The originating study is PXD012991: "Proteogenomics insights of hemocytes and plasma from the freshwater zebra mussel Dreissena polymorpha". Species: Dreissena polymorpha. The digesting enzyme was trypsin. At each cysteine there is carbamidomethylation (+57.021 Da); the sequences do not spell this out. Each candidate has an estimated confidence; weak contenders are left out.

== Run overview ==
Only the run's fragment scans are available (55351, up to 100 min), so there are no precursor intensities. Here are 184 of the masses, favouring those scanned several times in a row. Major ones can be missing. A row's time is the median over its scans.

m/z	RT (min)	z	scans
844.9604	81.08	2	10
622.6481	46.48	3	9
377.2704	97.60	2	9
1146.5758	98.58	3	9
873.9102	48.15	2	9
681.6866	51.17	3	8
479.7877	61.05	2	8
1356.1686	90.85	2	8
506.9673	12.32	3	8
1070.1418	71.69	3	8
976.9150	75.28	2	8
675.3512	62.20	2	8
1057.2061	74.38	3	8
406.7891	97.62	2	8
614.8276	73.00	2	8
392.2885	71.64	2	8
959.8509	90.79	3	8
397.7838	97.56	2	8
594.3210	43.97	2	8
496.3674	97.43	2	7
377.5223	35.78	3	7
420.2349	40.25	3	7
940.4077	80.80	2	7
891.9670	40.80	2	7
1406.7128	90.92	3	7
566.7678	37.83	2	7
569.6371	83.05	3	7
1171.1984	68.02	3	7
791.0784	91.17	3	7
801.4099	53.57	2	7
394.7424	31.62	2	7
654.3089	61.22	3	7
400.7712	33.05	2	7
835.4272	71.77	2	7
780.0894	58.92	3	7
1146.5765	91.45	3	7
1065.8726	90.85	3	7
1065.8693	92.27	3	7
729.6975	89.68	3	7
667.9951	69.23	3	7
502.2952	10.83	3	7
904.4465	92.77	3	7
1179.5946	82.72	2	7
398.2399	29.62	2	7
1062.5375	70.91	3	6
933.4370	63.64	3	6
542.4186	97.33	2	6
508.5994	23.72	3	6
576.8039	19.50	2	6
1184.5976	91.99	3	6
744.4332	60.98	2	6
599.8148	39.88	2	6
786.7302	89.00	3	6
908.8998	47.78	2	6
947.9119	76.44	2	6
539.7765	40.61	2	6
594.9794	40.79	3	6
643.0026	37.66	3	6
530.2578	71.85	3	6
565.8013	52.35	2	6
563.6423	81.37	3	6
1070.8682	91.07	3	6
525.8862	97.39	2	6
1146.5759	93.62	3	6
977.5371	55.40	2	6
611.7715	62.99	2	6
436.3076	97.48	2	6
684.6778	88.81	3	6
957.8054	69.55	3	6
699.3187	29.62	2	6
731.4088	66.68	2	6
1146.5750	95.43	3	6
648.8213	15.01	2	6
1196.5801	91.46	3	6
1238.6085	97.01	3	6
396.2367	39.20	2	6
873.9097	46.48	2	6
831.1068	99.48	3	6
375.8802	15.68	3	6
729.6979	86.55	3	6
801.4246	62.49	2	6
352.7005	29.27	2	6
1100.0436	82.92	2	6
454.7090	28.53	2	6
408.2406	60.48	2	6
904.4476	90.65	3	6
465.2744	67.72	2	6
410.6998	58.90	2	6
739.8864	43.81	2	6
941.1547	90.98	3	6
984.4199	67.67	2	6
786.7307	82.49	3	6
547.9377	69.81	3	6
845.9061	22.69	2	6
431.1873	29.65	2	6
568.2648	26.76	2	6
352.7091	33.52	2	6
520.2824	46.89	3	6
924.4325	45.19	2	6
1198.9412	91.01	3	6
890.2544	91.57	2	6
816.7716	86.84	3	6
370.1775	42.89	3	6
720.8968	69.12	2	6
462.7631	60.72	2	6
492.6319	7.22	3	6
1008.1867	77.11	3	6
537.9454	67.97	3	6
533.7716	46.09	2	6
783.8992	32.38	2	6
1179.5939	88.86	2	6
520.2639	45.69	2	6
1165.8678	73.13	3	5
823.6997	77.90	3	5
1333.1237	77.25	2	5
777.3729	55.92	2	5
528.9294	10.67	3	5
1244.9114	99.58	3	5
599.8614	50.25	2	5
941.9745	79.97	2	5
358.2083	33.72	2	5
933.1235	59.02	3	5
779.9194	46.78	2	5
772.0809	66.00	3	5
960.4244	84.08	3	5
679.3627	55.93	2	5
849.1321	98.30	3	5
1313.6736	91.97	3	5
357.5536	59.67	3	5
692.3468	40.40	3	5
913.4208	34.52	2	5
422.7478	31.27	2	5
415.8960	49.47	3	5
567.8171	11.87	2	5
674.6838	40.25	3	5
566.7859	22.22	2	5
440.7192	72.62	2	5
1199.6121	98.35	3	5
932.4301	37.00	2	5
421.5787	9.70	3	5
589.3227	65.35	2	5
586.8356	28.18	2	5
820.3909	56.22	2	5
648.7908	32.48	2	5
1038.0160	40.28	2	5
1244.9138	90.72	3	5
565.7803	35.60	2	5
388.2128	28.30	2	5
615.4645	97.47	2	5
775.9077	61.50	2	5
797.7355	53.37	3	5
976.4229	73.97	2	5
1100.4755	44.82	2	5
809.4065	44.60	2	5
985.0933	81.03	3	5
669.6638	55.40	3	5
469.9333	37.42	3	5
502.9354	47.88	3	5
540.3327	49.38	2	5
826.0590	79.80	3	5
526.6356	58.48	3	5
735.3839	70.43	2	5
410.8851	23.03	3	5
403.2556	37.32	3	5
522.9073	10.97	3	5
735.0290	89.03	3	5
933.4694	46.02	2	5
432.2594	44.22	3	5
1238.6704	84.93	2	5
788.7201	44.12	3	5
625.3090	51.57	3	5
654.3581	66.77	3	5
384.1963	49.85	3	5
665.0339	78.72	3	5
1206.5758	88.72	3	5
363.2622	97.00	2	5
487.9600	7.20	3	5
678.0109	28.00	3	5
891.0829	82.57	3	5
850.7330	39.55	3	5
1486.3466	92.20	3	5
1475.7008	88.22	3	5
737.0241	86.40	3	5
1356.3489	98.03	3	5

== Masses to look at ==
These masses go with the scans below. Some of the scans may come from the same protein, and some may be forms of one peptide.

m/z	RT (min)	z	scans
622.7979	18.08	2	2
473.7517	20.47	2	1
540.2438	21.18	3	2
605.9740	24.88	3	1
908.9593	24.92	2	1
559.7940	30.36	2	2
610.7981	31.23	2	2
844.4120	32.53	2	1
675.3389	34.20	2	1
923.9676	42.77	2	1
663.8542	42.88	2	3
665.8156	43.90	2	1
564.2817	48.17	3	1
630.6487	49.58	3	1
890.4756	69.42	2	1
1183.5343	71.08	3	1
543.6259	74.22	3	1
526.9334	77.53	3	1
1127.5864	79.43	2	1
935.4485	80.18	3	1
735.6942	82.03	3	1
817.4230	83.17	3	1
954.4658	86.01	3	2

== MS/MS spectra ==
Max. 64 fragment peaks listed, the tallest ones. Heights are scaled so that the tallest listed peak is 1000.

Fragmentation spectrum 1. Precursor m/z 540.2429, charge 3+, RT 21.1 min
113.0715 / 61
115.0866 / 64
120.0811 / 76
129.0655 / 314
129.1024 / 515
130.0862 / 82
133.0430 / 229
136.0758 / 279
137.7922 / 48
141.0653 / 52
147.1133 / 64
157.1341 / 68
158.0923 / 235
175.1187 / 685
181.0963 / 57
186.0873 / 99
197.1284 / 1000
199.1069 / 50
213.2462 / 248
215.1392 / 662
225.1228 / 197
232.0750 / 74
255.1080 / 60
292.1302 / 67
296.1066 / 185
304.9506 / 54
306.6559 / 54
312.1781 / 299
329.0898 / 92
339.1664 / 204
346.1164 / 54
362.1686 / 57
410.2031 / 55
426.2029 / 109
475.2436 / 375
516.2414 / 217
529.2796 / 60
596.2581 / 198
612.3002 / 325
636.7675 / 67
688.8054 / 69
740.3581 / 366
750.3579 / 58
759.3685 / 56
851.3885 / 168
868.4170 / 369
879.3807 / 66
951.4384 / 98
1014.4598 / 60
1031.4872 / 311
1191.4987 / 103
Proposed peptide: EINACYQQHYHR (confidence 0.99)
Source protein: Annexin (DPMN_036687, A0A9D4RP24)
Assigned peaks: {"y1": 175.1187, "y2": 312.1781, "y3": 475.2436, "y4": 612.3002, "y4²⁺": 306.6559, "y5": 740.3581, "y6": 868.4170, "y7": 1031.4872, "y7²⁺": 516.2414, "y8": 1191.4987, "y8²⁺": 596.2581, "y10²⁺": 688.8054, "b7": 879.3807, "y1-NH3": 158.0923, "y5-NH3²⁺": 362.1686, "y6-NH3": 851.3885, "y6-NH3²⁺": 426.2029, "y7-NH3": 1014.4598, "b2-H2O": 225.1228, "b3-H2O": 339.1664, "b4-H2O": 410.2031, "a2": 215.1392, "int NA": 186.0873, "int AC": 232.0750, "int YQ": 292.1302, "int NAC": 346.1164, "immonium C(cam)": 133.0430, "immonium Y": 136.0758}

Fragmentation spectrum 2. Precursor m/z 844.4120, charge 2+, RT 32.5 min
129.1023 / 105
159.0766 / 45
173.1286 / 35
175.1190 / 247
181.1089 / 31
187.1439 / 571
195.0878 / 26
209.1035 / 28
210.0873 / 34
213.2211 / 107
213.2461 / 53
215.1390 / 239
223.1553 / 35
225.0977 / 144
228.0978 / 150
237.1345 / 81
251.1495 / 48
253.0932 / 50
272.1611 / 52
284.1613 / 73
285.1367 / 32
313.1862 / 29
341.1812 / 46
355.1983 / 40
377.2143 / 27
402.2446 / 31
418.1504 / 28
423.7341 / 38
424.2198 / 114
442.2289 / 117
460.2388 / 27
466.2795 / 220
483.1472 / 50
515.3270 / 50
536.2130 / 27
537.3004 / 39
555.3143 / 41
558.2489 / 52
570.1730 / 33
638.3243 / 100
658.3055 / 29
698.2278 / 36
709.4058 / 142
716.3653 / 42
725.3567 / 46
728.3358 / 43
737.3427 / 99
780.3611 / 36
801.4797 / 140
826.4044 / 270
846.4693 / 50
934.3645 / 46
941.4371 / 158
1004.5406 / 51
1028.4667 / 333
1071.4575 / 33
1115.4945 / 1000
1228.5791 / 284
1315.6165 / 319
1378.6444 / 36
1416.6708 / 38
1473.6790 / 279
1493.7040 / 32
Proposed peptide: TLGTSISSDTSGDYKR (confidence 0.99)
Source protein: Annexin (DPMN_036687, A0A9D4RP24)
Assigned peaks: {"y1": 175.1190, "y3": 466.2795, "y5": 638.3243, "y6": 725.3567, "y7": 826.4044, "y8": 941.4371, "y9": 1028.4667, "y10": 1115.4945, "y10²⁺": 558.2489, "y11": 1228.5791, "y12": 1315.6165, "y12²⁺": 658.3055, "y13": 1416.6708, "y14": 1473.6790, "y14²⁺": 737.3427, "b2": 215.1390, "b3": 272.1611, "b5": 460.2388, "y14-H2O²⁺": 728.3358, "b4-H2O": 355.1983, "b5-H2O": 442.2289, "b6-H2O": 555.3143, "a2": 187.1439, "int GT": 159.0766}

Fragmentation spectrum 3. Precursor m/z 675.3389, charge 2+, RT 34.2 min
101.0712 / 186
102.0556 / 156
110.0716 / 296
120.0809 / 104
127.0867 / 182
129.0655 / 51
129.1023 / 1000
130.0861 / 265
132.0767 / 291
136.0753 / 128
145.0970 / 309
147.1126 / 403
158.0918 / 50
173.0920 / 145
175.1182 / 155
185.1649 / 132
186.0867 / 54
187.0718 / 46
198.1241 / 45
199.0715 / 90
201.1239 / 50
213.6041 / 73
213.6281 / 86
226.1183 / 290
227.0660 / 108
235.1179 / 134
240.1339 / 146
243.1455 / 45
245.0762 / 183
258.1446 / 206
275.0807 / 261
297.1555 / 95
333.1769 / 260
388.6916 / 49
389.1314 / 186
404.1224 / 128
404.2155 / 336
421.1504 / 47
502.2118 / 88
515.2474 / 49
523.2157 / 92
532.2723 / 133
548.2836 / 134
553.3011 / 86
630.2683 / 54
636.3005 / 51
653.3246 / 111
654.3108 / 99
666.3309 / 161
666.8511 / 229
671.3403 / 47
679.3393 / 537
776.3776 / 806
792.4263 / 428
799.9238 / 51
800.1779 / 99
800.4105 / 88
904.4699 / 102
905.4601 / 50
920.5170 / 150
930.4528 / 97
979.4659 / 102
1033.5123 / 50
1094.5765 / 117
Proposed peptide: EDANKLFQAGEK (confidence 0.99)
Source protein: Annexin (DPMN_036687, A0A9D4RP24)
Assigned peaks: {"y1": 147.1126, "y3": 333.1769, "y4": 404.2155, "y5": 532.2723, "y6": 679.3393, "y7": 792.4263, "y8": 920.5170, "y10²⁺": 553.3011, "b2": 245.0762, "b6": 671.3403, "y1-H2O": 129.1023, "y1-NH3": 130.0861, "y2-H2O": 258.1446, "y5-NH3": 515.2474, "b2-H2O": 227.0660, "b6-H2O": 653.3246, "b6-NH3": 654.3108, "a1": 102.0556, "precursor-H2O²⁺": 666.3309, "immonium Q": 101.0712, "immonium F": 120.0809}

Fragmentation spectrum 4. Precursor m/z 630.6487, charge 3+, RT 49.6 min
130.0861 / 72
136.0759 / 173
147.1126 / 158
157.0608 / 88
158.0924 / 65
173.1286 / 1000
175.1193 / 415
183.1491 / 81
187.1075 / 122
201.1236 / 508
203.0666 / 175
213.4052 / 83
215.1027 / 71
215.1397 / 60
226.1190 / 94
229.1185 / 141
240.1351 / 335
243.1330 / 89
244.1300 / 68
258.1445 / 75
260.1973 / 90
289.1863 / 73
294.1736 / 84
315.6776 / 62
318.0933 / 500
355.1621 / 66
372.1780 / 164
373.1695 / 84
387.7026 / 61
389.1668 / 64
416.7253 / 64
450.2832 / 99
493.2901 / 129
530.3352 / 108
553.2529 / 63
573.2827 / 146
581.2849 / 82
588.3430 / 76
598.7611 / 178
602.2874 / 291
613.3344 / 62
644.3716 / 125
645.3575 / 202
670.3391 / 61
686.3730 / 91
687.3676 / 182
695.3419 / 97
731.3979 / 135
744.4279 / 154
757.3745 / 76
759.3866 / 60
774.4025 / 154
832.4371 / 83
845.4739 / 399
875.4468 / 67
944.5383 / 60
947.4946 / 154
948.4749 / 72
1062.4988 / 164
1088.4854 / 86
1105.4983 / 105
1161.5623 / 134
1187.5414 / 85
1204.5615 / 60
Proposed peptide: SLEKDIVDDTSGHFK[Carbamyl]R (confidence 0.75); or [Carbamyl]-SLEKDIVDDTSGHFKR (confidence 0.10)
The doubt is over which residue is modified.
Source protein: Annexin (DPMN_036687, A0A9D4RP24)
Assigned peaks under the best match: {"y1": 175.1193, "y3": 493.2901, "y4²⁺": 315.6776, "y5": 687.3676, "y6": 774.4025, "y6²⁺": 387.7026, "y7": 875.4468, "y9": 1105.4983, "y9²⁺": 553.2529, "y10": 1204.5615, "b2": 201.1236, "b5": 573.2827, "b6": 686.3730, "b11²⁺": 602.2874, "y1-NH3": 158.0924, "y5-NH3": 670.3391, "y6-NH3": 757.3745, "y9-NH3": 1088.4854, "y10-NH3": 1187.5414, "a2": 173.1286, "int VD-CO": 187.1075, "int VD": 215.1027, "int LE-CO": 215.1397, "int DI": 229.1185, "int EK-H2O": 240.1351, "int LE": 243.1330, "int KD": 244.1300, "int EK": 258.1445, "int EKD-H2O": 355.1621, "int EKD": 373.1695}

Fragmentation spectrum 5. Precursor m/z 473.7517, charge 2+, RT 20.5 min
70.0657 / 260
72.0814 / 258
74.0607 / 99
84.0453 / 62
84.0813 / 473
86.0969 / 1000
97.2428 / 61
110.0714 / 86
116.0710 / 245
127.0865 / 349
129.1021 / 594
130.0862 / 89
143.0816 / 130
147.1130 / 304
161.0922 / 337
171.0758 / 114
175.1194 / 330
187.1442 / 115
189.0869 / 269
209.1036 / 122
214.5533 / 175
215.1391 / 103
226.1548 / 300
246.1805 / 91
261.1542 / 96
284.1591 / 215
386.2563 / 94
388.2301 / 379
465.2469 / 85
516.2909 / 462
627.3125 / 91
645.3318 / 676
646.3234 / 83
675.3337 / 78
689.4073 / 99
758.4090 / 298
Proposed peptide: STLEQGGVR (confidence 0.95)
Source protein: proline--tRNA ligase (DPMN_099582, A0A9D4LEA6)
Assigned peaks: {"y1": 175.1194, "y4": 388.2301, "y5": 516.2909, "y6": 645.3318, "y7": 758.4090, "b2": 189.0869, "b2-H2O": 171.0758, "b3-H2O": 284.1591, "a2": 161.0922, "int TL-CO": 187.1442, "int TL": 215.1391, "immonium V": 72.0814, "immonium T": 74.0607, "immonium E-H2O": 84.0453, "immonium L/I": 86.0969}

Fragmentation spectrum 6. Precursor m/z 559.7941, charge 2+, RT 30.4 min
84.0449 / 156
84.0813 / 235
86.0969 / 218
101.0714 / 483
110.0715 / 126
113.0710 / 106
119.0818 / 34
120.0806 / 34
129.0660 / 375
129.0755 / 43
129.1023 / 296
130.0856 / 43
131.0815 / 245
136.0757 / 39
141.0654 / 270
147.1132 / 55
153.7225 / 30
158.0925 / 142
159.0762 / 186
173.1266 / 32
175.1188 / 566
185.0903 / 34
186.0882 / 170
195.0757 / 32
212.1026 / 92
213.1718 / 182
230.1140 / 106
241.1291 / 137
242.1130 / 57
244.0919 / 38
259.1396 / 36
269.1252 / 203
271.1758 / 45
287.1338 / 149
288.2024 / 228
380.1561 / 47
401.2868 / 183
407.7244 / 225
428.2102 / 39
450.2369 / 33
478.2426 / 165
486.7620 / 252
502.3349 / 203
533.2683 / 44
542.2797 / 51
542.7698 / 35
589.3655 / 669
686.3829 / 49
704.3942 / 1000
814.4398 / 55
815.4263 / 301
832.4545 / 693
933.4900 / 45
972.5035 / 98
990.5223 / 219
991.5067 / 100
Proposed peptide: GAGTQDSTLIR (confidence 0.99)
Source protein: Annexin (DPMN_036687, A0A9D4RP24)
Assigned peaks: {"y1": 175.1188, "y2": 288.2024, "y3": 401.2868, "y4": 502.3349, "y5": 589.3655, "y6": 704.3942, "y7": 832.4545, "y8": 933.4900, "y9": 990.5223, "b2": 129.0660, "b3": 186.0882, "b4": 287.1338, "y2-NH3": 271.1758, "y6-H2O": 686.3829, "y7-H2O": 814.4398, "y7-NH3": 815.4263, "y7-H2O²⁺": 407.7244, "y9-H2O": 972.5035, "y9-H2O²⁺": 486.7620, "b4-H2O": 269.1252, "a2": 101.0714, "a3": 158.0925, "a4": 259.1396, "int GT-CO": 131.0815, "int GT-H2O": 141.0654, "int GT": 159.0762, "int TQ-H2O": 212.1026, "int TQ": 230.1140, "int QD": 244.0919, "immonium Q-NH3": 84.0449, "immonium L/I": 86.0969}

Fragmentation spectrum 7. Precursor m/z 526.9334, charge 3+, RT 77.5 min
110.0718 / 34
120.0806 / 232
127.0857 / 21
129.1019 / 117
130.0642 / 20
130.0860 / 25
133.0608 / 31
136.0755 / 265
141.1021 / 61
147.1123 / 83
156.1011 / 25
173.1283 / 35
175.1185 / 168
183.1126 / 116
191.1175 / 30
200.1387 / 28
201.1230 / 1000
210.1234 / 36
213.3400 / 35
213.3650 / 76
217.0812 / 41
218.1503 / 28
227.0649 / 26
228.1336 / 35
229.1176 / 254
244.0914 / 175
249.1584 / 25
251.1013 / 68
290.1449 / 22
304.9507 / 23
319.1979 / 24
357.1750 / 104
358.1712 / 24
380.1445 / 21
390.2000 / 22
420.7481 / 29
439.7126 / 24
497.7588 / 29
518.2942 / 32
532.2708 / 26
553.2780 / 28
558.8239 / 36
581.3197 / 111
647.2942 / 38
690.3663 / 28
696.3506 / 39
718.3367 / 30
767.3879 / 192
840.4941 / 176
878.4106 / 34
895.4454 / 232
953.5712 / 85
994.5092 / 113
Proposed peptide: DLLDQVQADMFKR (confidence 0.90)
Source protein: proline--tRNA ligase (DPMN_099582, A0A9D4LEA6)
Assigned peaks: {"y1": 175.1185, "y4": 581.3197, "y5": 696.3506, "y6": 767.3879, "y7": 895.4454, "y8": 994.5092, "y8²⁺": 497.7588, "b2": 229.1176, "y7-NH3": 878.4106, "y7-NH3²⁺": 439.7126, "y9-NH3²⁺": 553.2780, "a2": 201.1230, "int QV-CO": 200.1387, "int QV": 228.1336, "int DQ": 244.0914, "int LDQ": 357.1750, "immonium F": 120.0806}

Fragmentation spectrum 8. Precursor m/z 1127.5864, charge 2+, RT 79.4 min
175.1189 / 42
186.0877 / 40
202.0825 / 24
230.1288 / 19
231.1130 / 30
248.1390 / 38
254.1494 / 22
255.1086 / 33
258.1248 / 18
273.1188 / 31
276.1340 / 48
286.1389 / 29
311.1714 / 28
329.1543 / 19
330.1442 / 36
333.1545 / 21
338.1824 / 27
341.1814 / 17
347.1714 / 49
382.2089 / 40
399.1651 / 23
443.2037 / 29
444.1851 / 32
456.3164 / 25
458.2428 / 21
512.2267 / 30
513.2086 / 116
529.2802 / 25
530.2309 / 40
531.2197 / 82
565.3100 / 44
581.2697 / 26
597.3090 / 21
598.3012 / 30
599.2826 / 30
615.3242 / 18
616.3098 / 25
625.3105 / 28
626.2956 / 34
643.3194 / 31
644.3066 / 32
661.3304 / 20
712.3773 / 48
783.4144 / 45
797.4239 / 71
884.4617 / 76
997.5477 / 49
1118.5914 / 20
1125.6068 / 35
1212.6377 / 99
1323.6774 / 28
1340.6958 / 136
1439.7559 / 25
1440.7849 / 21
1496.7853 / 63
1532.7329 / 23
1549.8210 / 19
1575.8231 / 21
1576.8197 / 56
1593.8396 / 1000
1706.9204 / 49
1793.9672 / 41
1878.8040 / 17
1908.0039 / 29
Proposed peptide: QFANSLPGVQSQLTAFNLYR (confidence 0.99)
Source protein: Uncharacterized protein (DPMN_099626, A0A9D4LFT4)
Assigned peaks: {"y1": 175.1189, "y2": 338.1824, "y4": 565.3100, "y5": 712.3773, "y6": 783.4144, "y7": 884.4617, "y8": 997.5477, "y9": 1125.6068, "y10": 1212.6377, "y11": 1340.6958, "y12": 1439.7559, "y13": 1496.7853, "y14": 1593.8396, "y14²⁺": 797.4239, "y15": 1706.9204, "y16": 1793.9672, "y17": 1908.0039, "b2": 276.1340, "b3": 347.1714, "b6": 661.3304, "y11-NH3": 1323.6774, "y14-H2O": 1575.8231, "y14-NH3": 1576.8197, "b2-H2O": 258.1248, "b3-NH3": 330.1442, "b4-H2O": 443.2037, "b4-NH3": 444.1851, "b5-H2O": 530.2309, "b5-NH3": 531.2197, "b6-H2O": 643.3194, "b6-NH3": 644.3066, "a2": 248.1390, "int AN": 186.0877, "int NS": 202.0825, "int PGV": 254.1494, "int ANS-H2O": 255.1086, "int ANS": 273.1188, "int FAN": 333.1545, "int PGVQ": 382.2089}

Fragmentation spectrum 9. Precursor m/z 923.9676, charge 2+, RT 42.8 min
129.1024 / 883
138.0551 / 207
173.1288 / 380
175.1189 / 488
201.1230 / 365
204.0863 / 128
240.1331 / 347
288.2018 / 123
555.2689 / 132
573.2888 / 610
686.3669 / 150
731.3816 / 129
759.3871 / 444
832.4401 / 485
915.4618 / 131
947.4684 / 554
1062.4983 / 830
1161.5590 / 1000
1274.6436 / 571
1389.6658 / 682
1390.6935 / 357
Proposed peptide: SLEKDIVDDTSGHFKR (confidence 0.99)
Source protein: Annexin (DPMN_036687, A0A9D4RP24)
Assigned peaks: {"y1": 175.1189, "y6": 731.3816, "y7": 832.4401, "y8": 947.4684, "y9": 1062.4983, "y10": 1161.5590, "y11": 1274.6436, "y12": 1389.6658, "y13²⁺": 759.3871, "b2": 201.1230, "b5": 573.2888, "b6": 686.3669, "b5-H2O": 555.2689, "a2": 173.1288, "precursor-NH3²⁺": 915.4618}

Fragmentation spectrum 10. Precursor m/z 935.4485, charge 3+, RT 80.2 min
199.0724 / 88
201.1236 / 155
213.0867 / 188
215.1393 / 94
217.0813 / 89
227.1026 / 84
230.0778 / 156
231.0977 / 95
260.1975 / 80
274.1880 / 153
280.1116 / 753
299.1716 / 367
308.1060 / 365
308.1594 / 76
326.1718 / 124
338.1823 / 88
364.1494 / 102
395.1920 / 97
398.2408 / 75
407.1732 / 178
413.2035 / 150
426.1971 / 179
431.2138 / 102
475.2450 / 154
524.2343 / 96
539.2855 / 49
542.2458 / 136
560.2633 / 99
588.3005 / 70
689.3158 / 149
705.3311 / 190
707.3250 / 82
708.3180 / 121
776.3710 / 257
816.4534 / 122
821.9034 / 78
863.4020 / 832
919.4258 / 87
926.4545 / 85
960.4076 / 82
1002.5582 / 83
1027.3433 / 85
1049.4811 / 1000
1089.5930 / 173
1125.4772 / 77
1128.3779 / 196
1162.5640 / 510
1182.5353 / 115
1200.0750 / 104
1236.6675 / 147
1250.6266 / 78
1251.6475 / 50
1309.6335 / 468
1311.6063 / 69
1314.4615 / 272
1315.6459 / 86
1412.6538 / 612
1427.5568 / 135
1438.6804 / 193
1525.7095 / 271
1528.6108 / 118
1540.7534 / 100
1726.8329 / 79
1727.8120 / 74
Proposed peptide: CFVTSEIIQWKPFCQQFESELK (confidence 0.90)
Source protein: PCI domain-containing protein (DPMN_026575, A0A9D4LRE2)
Assigned peaks: {"y2": 260.1975, "y11": 1412.6538, "y12": 1540.7534, "y13": 1726.8329, "b2": 308.1060, "b3": 407.1732, "y14-NH3²⁺": 919.4258, "a2": 280.1116, "int FES": 364.1494, "int TSEI": 431.2138}

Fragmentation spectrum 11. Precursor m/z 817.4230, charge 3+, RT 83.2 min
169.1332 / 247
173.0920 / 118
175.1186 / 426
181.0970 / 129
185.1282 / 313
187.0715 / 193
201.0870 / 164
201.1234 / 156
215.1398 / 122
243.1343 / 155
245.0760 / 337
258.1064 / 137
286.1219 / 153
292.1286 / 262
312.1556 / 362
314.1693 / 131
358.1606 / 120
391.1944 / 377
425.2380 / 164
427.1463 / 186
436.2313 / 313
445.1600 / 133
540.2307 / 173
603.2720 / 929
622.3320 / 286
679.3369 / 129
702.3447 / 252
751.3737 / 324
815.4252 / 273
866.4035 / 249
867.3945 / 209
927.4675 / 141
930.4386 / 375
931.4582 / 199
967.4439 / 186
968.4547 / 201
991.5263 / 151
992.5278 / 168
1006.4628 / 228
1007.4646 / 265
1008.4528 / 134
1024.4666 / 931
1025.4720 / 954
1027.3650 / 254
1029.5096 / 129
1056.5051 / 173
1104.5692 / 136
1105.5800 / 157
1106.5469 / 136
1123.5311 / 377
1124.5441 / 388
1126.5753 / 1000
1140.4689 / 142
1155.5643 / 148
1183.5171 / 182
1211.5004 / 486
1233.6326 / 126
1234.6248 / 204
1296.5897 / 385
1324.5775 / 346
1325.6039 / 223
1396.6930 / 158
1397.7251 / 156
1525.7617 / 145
Proposed peptide: IAEAADILQELQVETFGSMEKK (confidence 0.90)
Source protein: PCI domain-containing protein (DPMN_026575, A0A9D4LRE2)
Assigned peaks: {"y5": 622.3320, "y6": 679.3369, "y8": 927.4675, "y9": 1056.5051, "y10": 1155.5643, "y12": 1396.6930, "y13": 1525.7617, "b2": 185.1282, "b3": 314.1693, "y20-H2O²⁺": 1124.5441}
Apparently also in the isolation window: EADELFAAGEYQVGTDESVFNR (3+, m/z 816.37): y1 175.1186, b2 201.0870, y3 436.2313, y6 751.3737, y7 866.4035, y8 967.4439, y9 1024.4666, y10 1123.5311

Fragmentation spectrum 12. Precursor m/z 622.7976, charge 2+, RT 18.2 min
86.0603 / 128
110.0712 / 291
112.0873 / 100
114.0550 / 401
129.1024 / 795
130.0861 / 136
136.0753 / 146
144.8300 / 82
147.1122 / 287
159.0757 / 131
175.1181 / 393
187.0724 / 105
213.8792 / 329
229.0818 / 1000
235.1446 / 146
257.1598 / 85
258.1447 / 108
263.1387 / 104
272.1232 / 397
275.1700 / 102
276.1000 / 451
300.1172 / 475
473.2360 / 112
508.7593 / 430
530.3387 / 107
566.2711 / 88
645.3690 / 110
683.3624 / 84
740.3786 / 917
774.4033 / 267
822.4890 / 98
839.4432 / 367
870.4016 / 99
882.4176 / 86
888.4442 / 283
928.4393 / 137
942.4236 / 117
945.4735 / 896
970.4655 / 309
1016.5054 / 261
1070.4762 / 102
Proposed peptide: [Acetyl]-ADAGNEDRVQK (confidence 0.99)
Source protein: PCI domain-containing protein (DPMN_026575, A0A9D4LRE2)
Assigned peaks: {"y1": 147.1122, "y2": 275.1700, "y4": 530.3387, "y5": 645.3690, "y6": 774.4033, "y7": 888.4442, "y8": 945.4735, "y8²⁺": 473.2360, "y9": 1016.5054, "y9²⁺": 508.7593, "y10²⁺": 566.2711, "b1": 114.0550, "b2": 229.0818, "b3": 300.1172, "y1-H2O": 129.1024, "y1-NH3": 130.0861, "y2-H2O": 257.1598, "y2-NH3": 258.1447, "y8-NH3": 928.4393, "a1": 86.0603, "a3": 272.1232, "int DA-CO": 159.0757, "int DA": 187.0724, "immonium R-NH3": 112.0873}

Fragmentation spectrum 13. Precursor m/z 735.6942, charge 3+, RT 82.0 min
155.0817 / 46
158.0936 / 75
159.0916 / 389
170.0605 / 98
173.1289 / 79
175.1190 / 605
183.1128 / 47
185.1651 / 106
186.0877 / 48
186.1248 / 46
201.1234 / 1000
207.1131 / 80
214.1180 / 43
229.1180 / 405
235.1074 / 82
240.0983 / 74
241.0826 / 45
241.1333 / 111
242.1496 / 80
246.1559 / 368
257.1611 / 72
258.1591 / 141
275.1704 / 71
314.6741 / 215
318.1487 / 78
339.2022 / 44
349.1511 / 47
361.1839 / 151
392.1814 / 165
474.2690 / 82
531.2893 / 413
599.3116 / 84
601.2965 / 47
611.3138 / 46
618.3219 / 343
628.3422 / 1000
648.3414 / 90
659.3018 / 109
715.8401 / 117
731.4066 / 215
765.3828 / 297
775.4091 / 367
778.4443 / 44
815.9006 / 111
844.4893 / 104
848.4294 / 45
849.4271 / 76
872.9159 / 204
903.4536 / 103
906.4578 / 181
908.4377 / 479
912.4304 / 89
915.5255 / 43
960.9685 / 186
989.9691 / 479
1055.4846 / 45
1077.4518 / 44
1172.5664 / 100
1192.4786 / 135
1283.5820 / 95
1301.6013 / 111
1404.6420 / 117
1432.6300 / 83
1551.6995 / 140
Proposed peptide: unidentified

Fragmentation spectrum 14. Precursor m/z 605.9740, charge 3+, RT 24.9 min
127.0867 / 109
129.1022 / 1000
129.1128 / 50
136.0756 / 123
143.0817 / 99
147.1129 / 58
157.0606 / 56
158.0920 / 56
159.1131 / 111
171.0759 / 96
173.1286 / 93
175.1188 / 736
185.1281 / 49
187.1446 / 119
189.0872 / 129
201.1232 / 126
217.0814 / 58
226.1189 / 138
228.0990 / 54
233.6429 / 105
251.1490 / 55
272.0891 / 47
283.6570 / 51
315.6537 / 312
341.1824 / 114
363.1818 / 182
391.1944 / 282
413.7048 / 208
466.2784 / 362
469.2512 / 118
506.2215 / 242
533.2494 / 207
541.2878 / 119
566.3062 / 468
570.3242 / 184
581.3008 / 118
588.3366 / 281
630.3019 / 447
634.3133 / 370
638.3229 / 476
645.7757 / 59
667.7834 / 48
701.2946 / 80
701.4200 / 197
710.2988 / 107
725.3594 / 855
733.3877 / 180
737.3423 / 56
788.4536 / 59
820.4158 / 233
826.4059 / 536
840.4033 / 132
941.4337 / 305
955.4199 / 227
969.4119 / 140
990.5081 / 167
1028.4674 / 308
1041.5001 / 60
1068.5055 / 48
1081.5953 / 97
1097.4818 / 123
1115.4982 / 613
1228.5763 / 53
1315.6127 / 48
Against scan 2, the neutral mass is about 128.09 Da heavier. Shared peaks include that scan's y6, y7, y8, y9, y10, y11, y12 and y14²⁺. Moved by the same mass: that scan's b5 to 588.3366 (b6 here).
Proposed peptide: KTLGTSISSDTSGDYKR (confidence 0.99)
Source protein: Annexin (DPMN_036687, A0A9D4RP24)
Assigned peaks: {"y1": 175.1188, "y3": 466.2784, "y3²⁺": 233.6429, "y4": 581.3008, "y5": 638.3229, "y6": 725.3594, "y6²⁺": 363.1818, "y7": 826.4059, "y7²⁺": 413.7048, "y8": 941.4337, "y9": 1028.4674, "y10": 1115.4982, "y11": 1228.5763, "y12": 1315.6127, "y14²⁺": 737.3423, "b6": 588.3366, "b7": 701.4200, "b8": 788.4536, "b10": 990.5081, "y1-NH3": 158.0920, "y9-NH3²⁺": 506.2215, "y10-H2O": 1097.4818, "b6-H2O": 570.3242, "int TS-H2O": 171.0759, "int SI-CO": 173.1286, "int TS": 189.0872, "int SI": 201.1232, "int DT": 217.0814, "immonium R": 129.1128, "immonium Y": 136.0756}

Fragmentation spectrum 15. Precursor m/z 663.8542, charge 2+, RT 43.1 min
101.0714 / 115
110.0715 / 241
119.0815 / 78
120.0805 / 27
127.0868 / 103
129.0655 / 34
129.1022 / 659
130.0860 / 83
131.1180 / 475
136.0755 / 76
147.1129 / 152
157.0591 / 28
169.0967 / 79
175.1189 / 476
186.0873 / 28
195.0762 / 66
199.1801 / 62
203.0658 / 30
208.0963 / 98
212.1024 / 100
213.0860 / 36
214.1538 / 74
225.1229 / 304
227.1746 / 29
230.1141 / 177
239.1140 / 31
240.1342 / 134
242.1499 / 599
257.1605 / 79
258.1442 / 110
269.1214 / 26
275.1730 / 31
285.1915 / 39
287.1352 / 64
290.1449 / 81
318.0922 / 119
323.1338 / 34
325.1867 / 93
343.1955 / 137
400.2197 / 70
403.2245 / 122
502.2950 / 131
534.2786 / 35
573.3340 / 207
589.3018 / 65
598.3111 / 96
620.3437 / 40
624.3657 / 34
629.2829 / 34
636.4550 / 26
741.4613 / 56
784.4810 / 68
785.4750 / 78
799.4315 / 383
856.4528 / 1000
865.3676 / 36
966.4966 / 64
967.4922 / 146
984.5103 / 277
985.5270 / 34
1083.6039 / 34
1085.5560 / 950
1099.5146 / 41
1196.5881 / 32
Proposed peptide: LQTQGPEAVIDR (confidence 0.99)
Source protein: Annexin (DPMN_036687, A0A9D4RP24)
Assigned peaks: {"y1": 175.1189, "y2": 290.1449, "y3": 403.2245, "y4": 502.2950, "y5": 573.3340, "y7": 799.4315, "y7²⁺": 400.2197, "y8": 856.4528, "y9": 984.5103, "y10": 1085.5560, "b2": 242.1499, "b3": 343.1955, "y9-H2O": 966.4966, "y9-NH3": 967.4922, "y10-H2O²⁺": 534.2786, "y11-NH3": 1196.5881, "y11-H2O²⁺": 598.3111, "b2-NH3": 225.1229, "b3-H2O": 325.1867, "a2": 214.1538, "int QG": 186.0873, "int QT-H2O": 212.1024, "int QT": 230.1141, "int TQG": 287.1352, "immonium Q": 101.0714}

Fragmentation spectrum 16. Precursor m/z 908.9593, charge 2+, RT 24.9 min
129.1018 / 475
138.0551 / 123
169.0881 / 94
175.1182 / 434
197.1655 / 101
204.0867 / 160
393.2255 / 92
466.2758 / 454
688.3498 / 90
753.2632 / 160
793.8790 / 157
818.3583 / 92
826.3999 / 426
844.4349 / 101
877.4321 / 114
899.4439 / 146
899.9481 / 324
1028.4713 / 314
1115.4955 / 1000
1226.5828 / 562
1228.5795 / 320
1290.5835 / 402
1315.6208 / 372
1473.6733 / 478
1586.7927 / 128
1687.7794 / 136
Proposed peptide: KTLGTSISSDTSGDYKR with an M+1 precursor (confidence 0.99)
Source protein: Annexin (DPMN_036687, A0A9D4RP24)
Assigned peaks: {"y1": 175.1182, "y3": 466.2758, "y7": 826.3999, "y9": 1028.4713, "y10": 1115.4955, "y11": 1228.5795, "y12": 1315.6208, "y14": 1473.6733, "y15": 1586.7927, "y15²⁺": 793.8790, "precursor-H2O²⁺": 899.4439, "precursor-NH3²⁺": 899.9481}

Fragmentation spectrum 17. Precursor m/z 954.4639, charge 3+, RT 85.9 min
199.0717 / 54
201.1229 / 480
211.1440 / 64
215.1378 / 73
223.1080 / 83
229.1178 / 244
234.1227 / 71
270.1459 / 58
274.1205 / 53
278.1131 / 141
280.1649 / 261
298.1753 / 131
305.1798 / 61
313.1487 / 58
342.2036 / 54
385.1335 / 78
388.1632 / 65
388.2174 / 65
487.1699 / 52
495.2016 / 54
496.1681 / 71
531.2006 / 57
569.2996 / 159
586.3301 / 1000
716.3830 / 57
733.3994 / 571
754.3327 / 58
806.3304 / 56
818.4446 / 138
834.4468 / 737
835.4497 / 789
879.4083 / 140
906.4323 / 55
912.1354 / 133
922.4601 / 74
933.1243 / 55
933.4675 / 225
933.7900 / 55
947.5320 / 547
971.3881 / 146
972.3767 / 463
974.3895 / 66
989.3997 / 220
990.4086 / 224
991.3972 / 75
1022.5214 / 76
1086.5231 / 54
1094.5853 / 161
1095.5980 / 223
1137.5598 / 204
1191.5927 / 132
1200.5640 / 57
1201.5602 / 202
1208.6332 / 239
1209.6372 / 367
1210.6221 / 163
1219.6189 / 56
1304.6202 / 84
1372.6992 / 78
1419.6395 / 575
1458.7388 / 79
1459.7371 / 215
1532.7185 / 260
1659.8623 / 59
Proposed peptide: DILSSIDREMSGDLKDGFM[Oxidation]ALVM[Oxidation]SAK (confidence 0.90)
Source protein: Annexin (DPMN_036687, A0A9D4RP24)
Assigned peaks: {"y3": 305.1798, "y10": 1086.5231, "y11": 1201.5602, "b2": 229.1178, "b3": 342.2036, "b12": 1304.6202, "b13": 1419.6395, "b14": 1532.7185, "y4-CH4SO": 388.2174, "y8-CH4SO": 818.4446, "y11-CH4SO": 1137.5598, "b16-H2O²⁺": 879.4083, "a2": 201.1229, "precursor-CH4SO³⁺": 933.1243}

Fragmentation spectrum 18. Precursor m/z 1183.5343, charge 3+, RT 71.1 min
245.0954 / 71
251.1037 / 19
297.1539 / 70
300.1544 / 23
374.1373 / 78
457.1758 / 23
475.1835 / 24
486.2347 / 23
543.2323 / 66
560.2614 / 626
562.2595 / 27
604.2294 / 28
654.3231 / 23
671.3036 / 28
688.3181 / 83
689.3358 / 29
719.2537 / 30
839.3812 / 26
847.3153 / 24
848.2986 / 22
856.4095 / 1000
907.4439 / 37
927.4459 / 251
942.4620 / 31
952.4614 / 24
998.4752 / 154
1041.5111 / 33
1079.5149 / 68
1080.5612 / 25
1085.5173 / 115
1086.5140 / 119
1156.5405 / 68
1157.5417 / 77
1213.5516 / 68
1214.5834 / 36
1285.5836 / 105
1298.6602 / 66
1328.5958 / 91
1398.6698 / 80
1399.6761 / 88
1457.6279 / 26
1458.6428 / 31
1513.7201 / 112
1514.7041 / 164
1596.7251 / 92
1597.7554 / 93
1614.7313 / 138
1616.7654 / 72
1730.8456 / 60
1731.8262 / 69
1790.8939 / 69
Proposed peptide: unidentified

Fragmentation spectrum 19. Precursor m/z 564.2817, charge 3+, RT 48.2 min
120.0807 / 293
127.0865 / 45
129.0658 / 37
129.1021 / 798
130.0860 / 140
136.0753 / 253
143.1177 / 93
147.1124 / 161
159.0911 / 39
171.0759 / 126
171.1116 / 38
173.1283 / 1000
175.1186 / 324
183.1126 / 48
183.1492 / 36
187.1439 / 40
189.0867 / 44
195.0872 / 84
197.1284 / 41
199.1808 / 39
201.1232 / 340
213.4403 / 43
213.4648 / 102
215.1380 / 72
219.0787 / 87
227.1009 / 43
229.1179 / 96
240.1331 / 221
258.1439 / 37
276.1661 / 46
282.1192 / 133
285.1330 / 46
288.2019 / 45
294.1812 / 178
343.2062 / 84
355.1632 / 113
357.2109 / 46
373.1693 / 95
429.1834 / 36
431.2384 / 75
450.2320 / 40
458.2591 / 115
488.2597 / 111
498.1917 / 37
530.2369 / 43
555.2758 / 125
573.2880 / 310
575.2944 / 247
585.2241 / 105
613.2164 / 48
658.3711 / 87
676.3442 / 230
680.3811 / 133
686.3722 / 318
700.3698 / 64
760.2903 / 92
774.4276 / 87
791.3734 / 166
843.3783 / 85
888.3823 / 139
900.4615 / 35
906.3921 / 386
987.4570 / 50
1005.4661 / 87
Compared with scan 9, this peptide measures about 156.10 Da lighter. Shared peaks include scan 9's b2, b5 and b6. Moved by the same mass: scan 9's y6 to 575.2944 (y5 here), y7 to 676.3442 (y6 here), y8 to 791.3734 (y7 here), y9 to 906.3921 (y8 here), y10 to 1005.4661 (y9 here).
Proposed peptide: SLEKDIVDDTSGHFK (confidence 0.99)
Source protein: Annexin (DPMN_036687, A0A9D4RP24)
Assigned peaks: {"y1": 147.1124, "y2": 294.1812, "y3": 431.2384, "y4": 488.2597, "y5": 575.2944, "y6": 676.3442, "y7": 791.3734, "y8": 906.3921, "y9": 1005.4661, "b2": 201.1232, "b4": 458.2591, "b5": 573.2880, "b6": 686.3722, "b8": 900.4615, "y1-H2O": 129.1021, "y1-NH3": 130.0860, "y8-H2O": 888.3823, "y9-H2O": 987.4570, "b2-H2O": 183.1126, "b5-H2O": 555.2758, "a2": 173.1283, "int TS-H2O": 171.0759, "int TS": 189.0867, "int GH": 195.0872, "int DI": 229.1179, "int EK-H2O": 240.1331, "int EK": 258.1439, "int SGH": 282.1192, "int HF": 285.1330, "int EKD-H2O": 355.1632, "int KDI": 357.2109, "int EKD": 373.1693, "immonium F": 120.0807}

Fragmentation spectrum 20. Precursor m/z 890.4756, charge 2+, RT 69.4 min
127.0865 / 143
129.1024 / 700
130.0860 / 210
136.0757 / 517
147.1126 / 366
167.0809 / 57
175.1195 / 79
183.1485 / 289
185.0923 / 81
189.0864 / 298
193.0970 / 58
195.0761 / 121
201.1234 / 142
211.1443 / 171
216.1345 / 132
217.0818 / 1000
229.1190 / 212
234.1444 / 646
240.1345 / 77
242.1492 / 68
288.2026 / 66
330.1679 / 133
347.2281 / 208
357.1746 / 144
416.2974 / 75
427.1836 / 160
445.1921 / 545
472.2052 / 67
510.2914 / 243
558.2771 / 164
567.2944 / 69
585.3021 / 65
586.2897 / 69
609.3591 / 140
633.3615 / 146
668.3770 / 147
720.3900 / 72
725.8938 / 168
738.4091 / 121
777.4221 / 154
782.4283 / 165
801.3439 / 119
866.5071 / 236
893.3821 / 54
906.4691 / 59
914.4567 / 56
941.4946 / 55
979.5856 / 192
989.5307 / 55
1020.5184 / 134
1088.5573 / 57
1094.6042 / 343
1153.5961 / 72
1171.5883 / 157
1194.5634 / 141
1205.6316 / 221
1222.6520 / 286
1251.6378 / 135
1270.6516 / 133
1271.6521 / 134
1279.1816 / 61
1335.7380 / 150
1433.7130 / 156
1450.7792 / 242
Proposed peptide: SEIDLQDIKEVYLSK (confidence 0.99)
Source protein: Annexin (DPMN_036687, A0A9D4RP24)
Assigned peaks: {"y1": 147.1126, "y2": 234.1444, "y3": 347.2281, "y4": 510.2914, "y5": 609.3591, "y6": 738.4091, "y7": 866.5071, "y8": 979.5856, "y9": 1094.6042, "y10": 1222.6520, "y11": 1335.7380, "y11²⁺": 668.3770, "y12": 1450.7792, "y12²⁺": 725.8938, "y13²⁺": 782.4283, "b2": 217.0818, "b3": 330.1679, "b4": 445.1921, "b5": 558.2771, "b8": 914.4567, "b10": 1171.5883, "b10²⁺": 586.2897, "b11": 1270.6516, "b12": 1433.7130, "y1-H2O": 129.1024, "y1-NH3": 130.0860, "y2-H2O": 216.1345, "y6-H2O": 720.3900, "y10-NH3": 1205.6316, "b4-H2O": 427.1836, "a2": 189.0864, "int LS": 201.1234, "int ID": 229.1190, "int LQ": 242.1492, "int DLQ": 357.1746, "int DLQD": 472.2052, "immonium Y": 136.0757, "b11+i": 1271.6521}

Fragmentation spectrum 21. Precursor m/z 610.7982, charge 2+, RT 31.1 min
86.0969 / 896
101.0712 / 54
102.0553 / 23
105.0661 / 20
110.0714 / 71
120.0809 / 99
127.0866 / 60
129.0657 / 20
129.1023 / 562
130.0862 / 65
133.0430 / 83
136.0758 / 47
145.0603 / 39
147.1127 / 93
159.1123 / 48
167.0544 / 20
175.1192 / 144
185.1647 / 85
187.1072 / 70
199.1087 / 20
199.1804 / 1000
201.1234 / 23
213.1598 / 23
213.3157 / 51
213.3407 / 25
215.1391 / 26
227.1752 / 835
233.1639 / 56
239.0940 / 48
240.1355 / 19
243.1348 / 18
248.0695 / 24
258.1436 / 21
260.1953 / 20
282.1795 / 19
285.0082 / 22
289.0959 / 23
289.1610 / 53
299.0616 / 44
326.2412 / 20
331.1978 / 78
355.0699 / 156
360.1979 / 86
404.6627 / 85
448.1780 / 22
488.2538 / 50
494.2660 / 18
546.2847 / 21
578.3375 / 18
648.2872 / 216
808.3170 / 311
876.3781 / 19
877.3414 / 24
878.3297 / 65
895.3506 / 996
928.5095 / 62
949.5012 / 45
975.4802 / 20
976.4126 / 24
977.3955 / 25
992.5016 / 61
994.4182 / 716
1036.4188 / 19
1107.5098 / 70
Proposed peptide: LLVSCCQANR (confidence 0.99)
Source protein: Annexin (DPMN_036687, A0A9D4RP24)
Assigned peaks: {"y1": 175.1192, "y2": 289.1610, "y3": 360.1979, "y4": 488.2538, "y5": 648.2872, "y6": 808.3170, "y6²⁺": 404.6627, "y7": 895.3506, "y7²⁺": 448.1780, "y8": 994.4182, "y9": 1107.5098, "b2": 227.1752, "b3": 326.2412, "y7-H2O": 877.3414, "y7-NH3": 878.3297, "y8-H2O": 976.4126, "y8-NH3": 977.3955, "a2": 199.1804, "int VS-CO": 159.1123, "int LV-CO": 185.1647, "int VS": 187.1072, "int LV": 213.1598, "int SC": 248.0695, "int CQ": 289.0959, "immonium L/I": 86.0969, "immonium Q": 101.0712, "immonium C(cam)": 133.0430}

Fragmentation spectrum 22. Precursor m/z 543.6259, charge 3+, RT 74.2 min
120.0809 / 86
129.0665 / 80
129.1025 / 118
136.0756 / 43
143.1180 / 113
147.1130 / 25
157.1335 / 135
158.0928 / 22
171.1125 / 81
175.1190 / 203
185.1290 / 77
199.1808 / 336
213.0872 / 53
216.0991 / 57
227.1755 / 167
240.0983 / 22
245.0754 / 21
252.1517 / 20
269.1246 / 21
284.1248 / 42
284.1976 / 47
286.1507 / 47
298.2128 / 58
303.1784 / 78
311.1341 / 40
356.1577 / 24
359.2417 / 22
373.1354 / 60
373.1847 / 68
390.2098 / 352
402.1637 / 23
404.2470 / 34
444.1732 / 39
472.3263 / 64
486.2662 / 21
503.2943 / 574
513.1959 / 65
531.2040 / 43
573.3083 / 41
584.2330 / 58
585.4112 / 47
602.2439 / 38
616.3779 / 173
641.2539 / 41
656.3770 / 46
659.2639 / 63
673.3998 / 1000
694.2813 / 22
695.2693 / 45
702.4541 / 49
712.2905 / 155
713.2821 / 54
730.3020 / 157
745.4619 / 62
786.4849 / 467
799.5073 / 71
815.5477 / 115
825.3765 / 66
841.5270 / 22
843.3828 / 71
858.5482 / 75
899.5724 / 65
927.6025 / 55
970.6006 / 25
Proposed peptide: GAGTDEQAIIGIISQR (confidence 0.99)
Source protein: Annexin (DPMN_036687, A0A9D4RP24)
Assigned peaks: {"y1": 175.1190, "y2": 303.1784, "y3": 390.2098, "y4": 503.2943, "y4²⁺": 252.1517, "y5": 616.3779, "y6": 673.3998, "y7": 786.4849, "y8": 899.5724, "y9": 970.6006, "b2": 129.0665, "b5": 402.1637, "b6": 531.2040, "b7": 659.2639, "b8": 730.3020, "b9": 843.3828, "y2-NH3": 286.1507, "y3-NH3": 373.1847, "y4-NH3": 486.2662, "y6-NH3": 656.3770, "b4-H2O": 269.1246, "b6-H2O": 513.1959, "b7-H2O": 641.2539, "b8-H2O": 712.2905, "b9-H2O": 825.3765, "a3": 158.0928, "int IG-CO": 143.1180, "int AI-CO": 157.1335, "int IG": 171.1125, "int AI": 185.1290, "int II-CO": 199.1808, "int SQ": 216.0991, "int II": 227.1755, "int DE": 245.0754, "int IIG": 284.1976, "int AII": 298.2128, "int DEQ": 373.1354, "int DEQA": 444.1732}

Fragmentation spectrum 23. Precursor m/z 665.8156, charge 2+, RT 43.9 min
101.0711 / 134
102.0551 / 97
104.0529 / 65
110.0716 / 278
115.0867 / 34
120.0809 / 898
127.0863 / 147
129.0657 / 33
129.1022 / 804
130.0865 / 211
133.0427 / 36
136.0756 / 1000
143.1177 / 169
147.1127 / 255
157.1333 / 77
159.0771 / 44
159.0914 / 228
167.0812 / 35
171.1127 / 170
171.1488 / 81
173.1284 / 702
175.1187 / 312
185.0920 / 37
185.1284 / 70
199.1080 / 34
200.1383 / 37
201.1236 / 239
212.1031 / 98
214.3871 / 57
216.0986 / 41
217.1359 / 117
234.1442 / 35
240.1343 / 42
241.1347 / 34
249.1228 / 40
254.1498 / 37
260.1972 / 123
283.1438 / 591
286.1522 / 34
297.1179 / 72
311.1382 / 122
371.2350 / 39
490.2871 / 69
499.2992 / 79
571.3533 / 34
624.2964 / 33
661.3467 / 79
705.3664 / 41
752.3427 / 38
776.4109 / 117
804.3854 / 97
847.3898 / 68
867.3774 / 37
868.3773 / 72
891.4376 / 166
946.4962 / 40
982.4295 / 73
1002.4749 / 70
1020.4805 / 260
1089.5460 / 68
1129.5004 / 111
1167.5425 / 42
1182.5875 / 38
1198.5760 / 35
Proposed peptide: YFEDANTTELK (confidence 0.90)
Source protein: PCI domain-containing protein (DPMN_026575, A0A9D4LRE2)
Assigned peaks: {"y1": 147.1127, "y2": 260.1972, "y4": 490.2871, "y6": 705.3664, "y7": 776.4109, "y8": 891.4376, "y9": 1020.4805, "y10": 1167.5425, "b2": 311.1382, "y1-H2O": 129.1022, "y1-NH3": 130.0865, "y3-H2O": 371.2350, "y9-H2O": 1002.4749, "a2": 283.1438, "int NT": 216.0986, "immonium E": 102.0551, "immonium F": 120.0809, "immonium Y": 136.0756}

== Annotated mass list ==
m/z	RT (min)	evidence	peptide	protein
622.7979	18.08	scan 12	[Acetyl]-ADAGNEDRVQK	PCI domain-containing protein (A0A9D4LRE2)
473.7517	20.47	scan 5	STLEQGGVR	proline--tRNA ligase (A0A9D4LEA6)
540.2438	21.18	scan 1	EINACYQQHYHR	Annexin (A0A9D4RP24)
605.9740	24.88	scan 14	KTLGTSISSDTSGDYKR	Annexin (A0A9D4RP24)
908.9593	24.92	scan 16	KTLGTSISSDTSGDYKR with an M+1 precursor	Annexin (A0A9D4RP24)
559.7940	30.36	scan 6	GAGTQDSTLIR	Annexin (A0A9D4RP24)
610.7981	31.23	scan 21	LLVSCCQANR	Annexin (A0A9D4RP24)
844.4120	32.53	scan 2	TLGTSISSDTSGDYKR	Annexin (A0A9D4RP24)
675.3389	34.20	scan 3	EDANKLFQAGEK	Annexin (A0A9D4RP24)
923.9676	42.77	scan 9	SLEKDIVDDTSGHFKR	Annexin (A0A9D4RP24)
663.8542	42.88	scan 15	LQTQGPEAVIDR	Annexin (A0A9D4RP24)
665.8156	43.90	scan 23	YFEDANTTELK	PCI domain-containing protein (A0A9D4LRE2)
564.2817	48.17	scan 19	SLEKDIVDDTSGHFK	Annexin (A0A9D4RP24)
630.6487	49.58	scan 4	SLEKDIVDDTSGHFK[Carbamyl]R (site uncertain)	Annexin (A0A9D4RP24)
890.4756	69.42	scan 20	SEIDLQDIKEVYLSK	Annexin (A0A9D4RP24)
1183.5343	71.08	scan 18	unassigned	-
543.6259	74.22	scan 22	GAGTDEQAIIGIISQR	Annexin (A0A9D4RP24)
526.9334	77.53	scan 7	DLLDQVQADMFKR	proline--tRNA ligase (A0A9D4LEA6)
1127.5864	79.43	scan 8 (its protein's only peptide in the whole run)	QFANSLPGVQSQLTAFNLYR	Uncharacterized protein (A0A9D4LFT4) (rests on one peptide)
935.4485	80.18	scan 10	CFVTSEIIQWKPFCQQFESELK	PCI domain-containing protein (A0A9D4LRE2)
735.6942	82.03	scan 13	unassigned	-
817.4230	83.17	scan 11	IAEAADILQELQVETFGSMEKK	PCI domain-containing protein (A0A9D4LRE2)
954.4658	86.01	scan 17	DILSSIDREMSGDLKDGFM[Oxidation]ALVM[Oxidation]SAK	Annexin (A0A9D4RP24)

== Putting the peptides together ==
- Scans 1, 2, 3, 4, 6, 9, 14, 15, 16, 17, 19, 20, 21 and 22: 12 peptides of Annexin (DPMN_036687, A0A9D4RP24). These scans cover residues 29-44, 123-160, 171-182, 187-198, 233-258, 274-284, 290-304 and 307-323 of its 331 residues.
- Scans 5 and 7: 2 peptides of proline--tRNA ligase (DPMN_099582, A0A9D4LEA6). These scans cover residues 9-17 and 80-92 of its 191 residues.
- Scans 10, 11, 12 and 23: 4 peptides of PCI domain-containing protein (DPMN_026575, A0A9D4LRE2). These scans cover residues 2-12, 156-177, 210-220 and 305-326 of its 454 residues.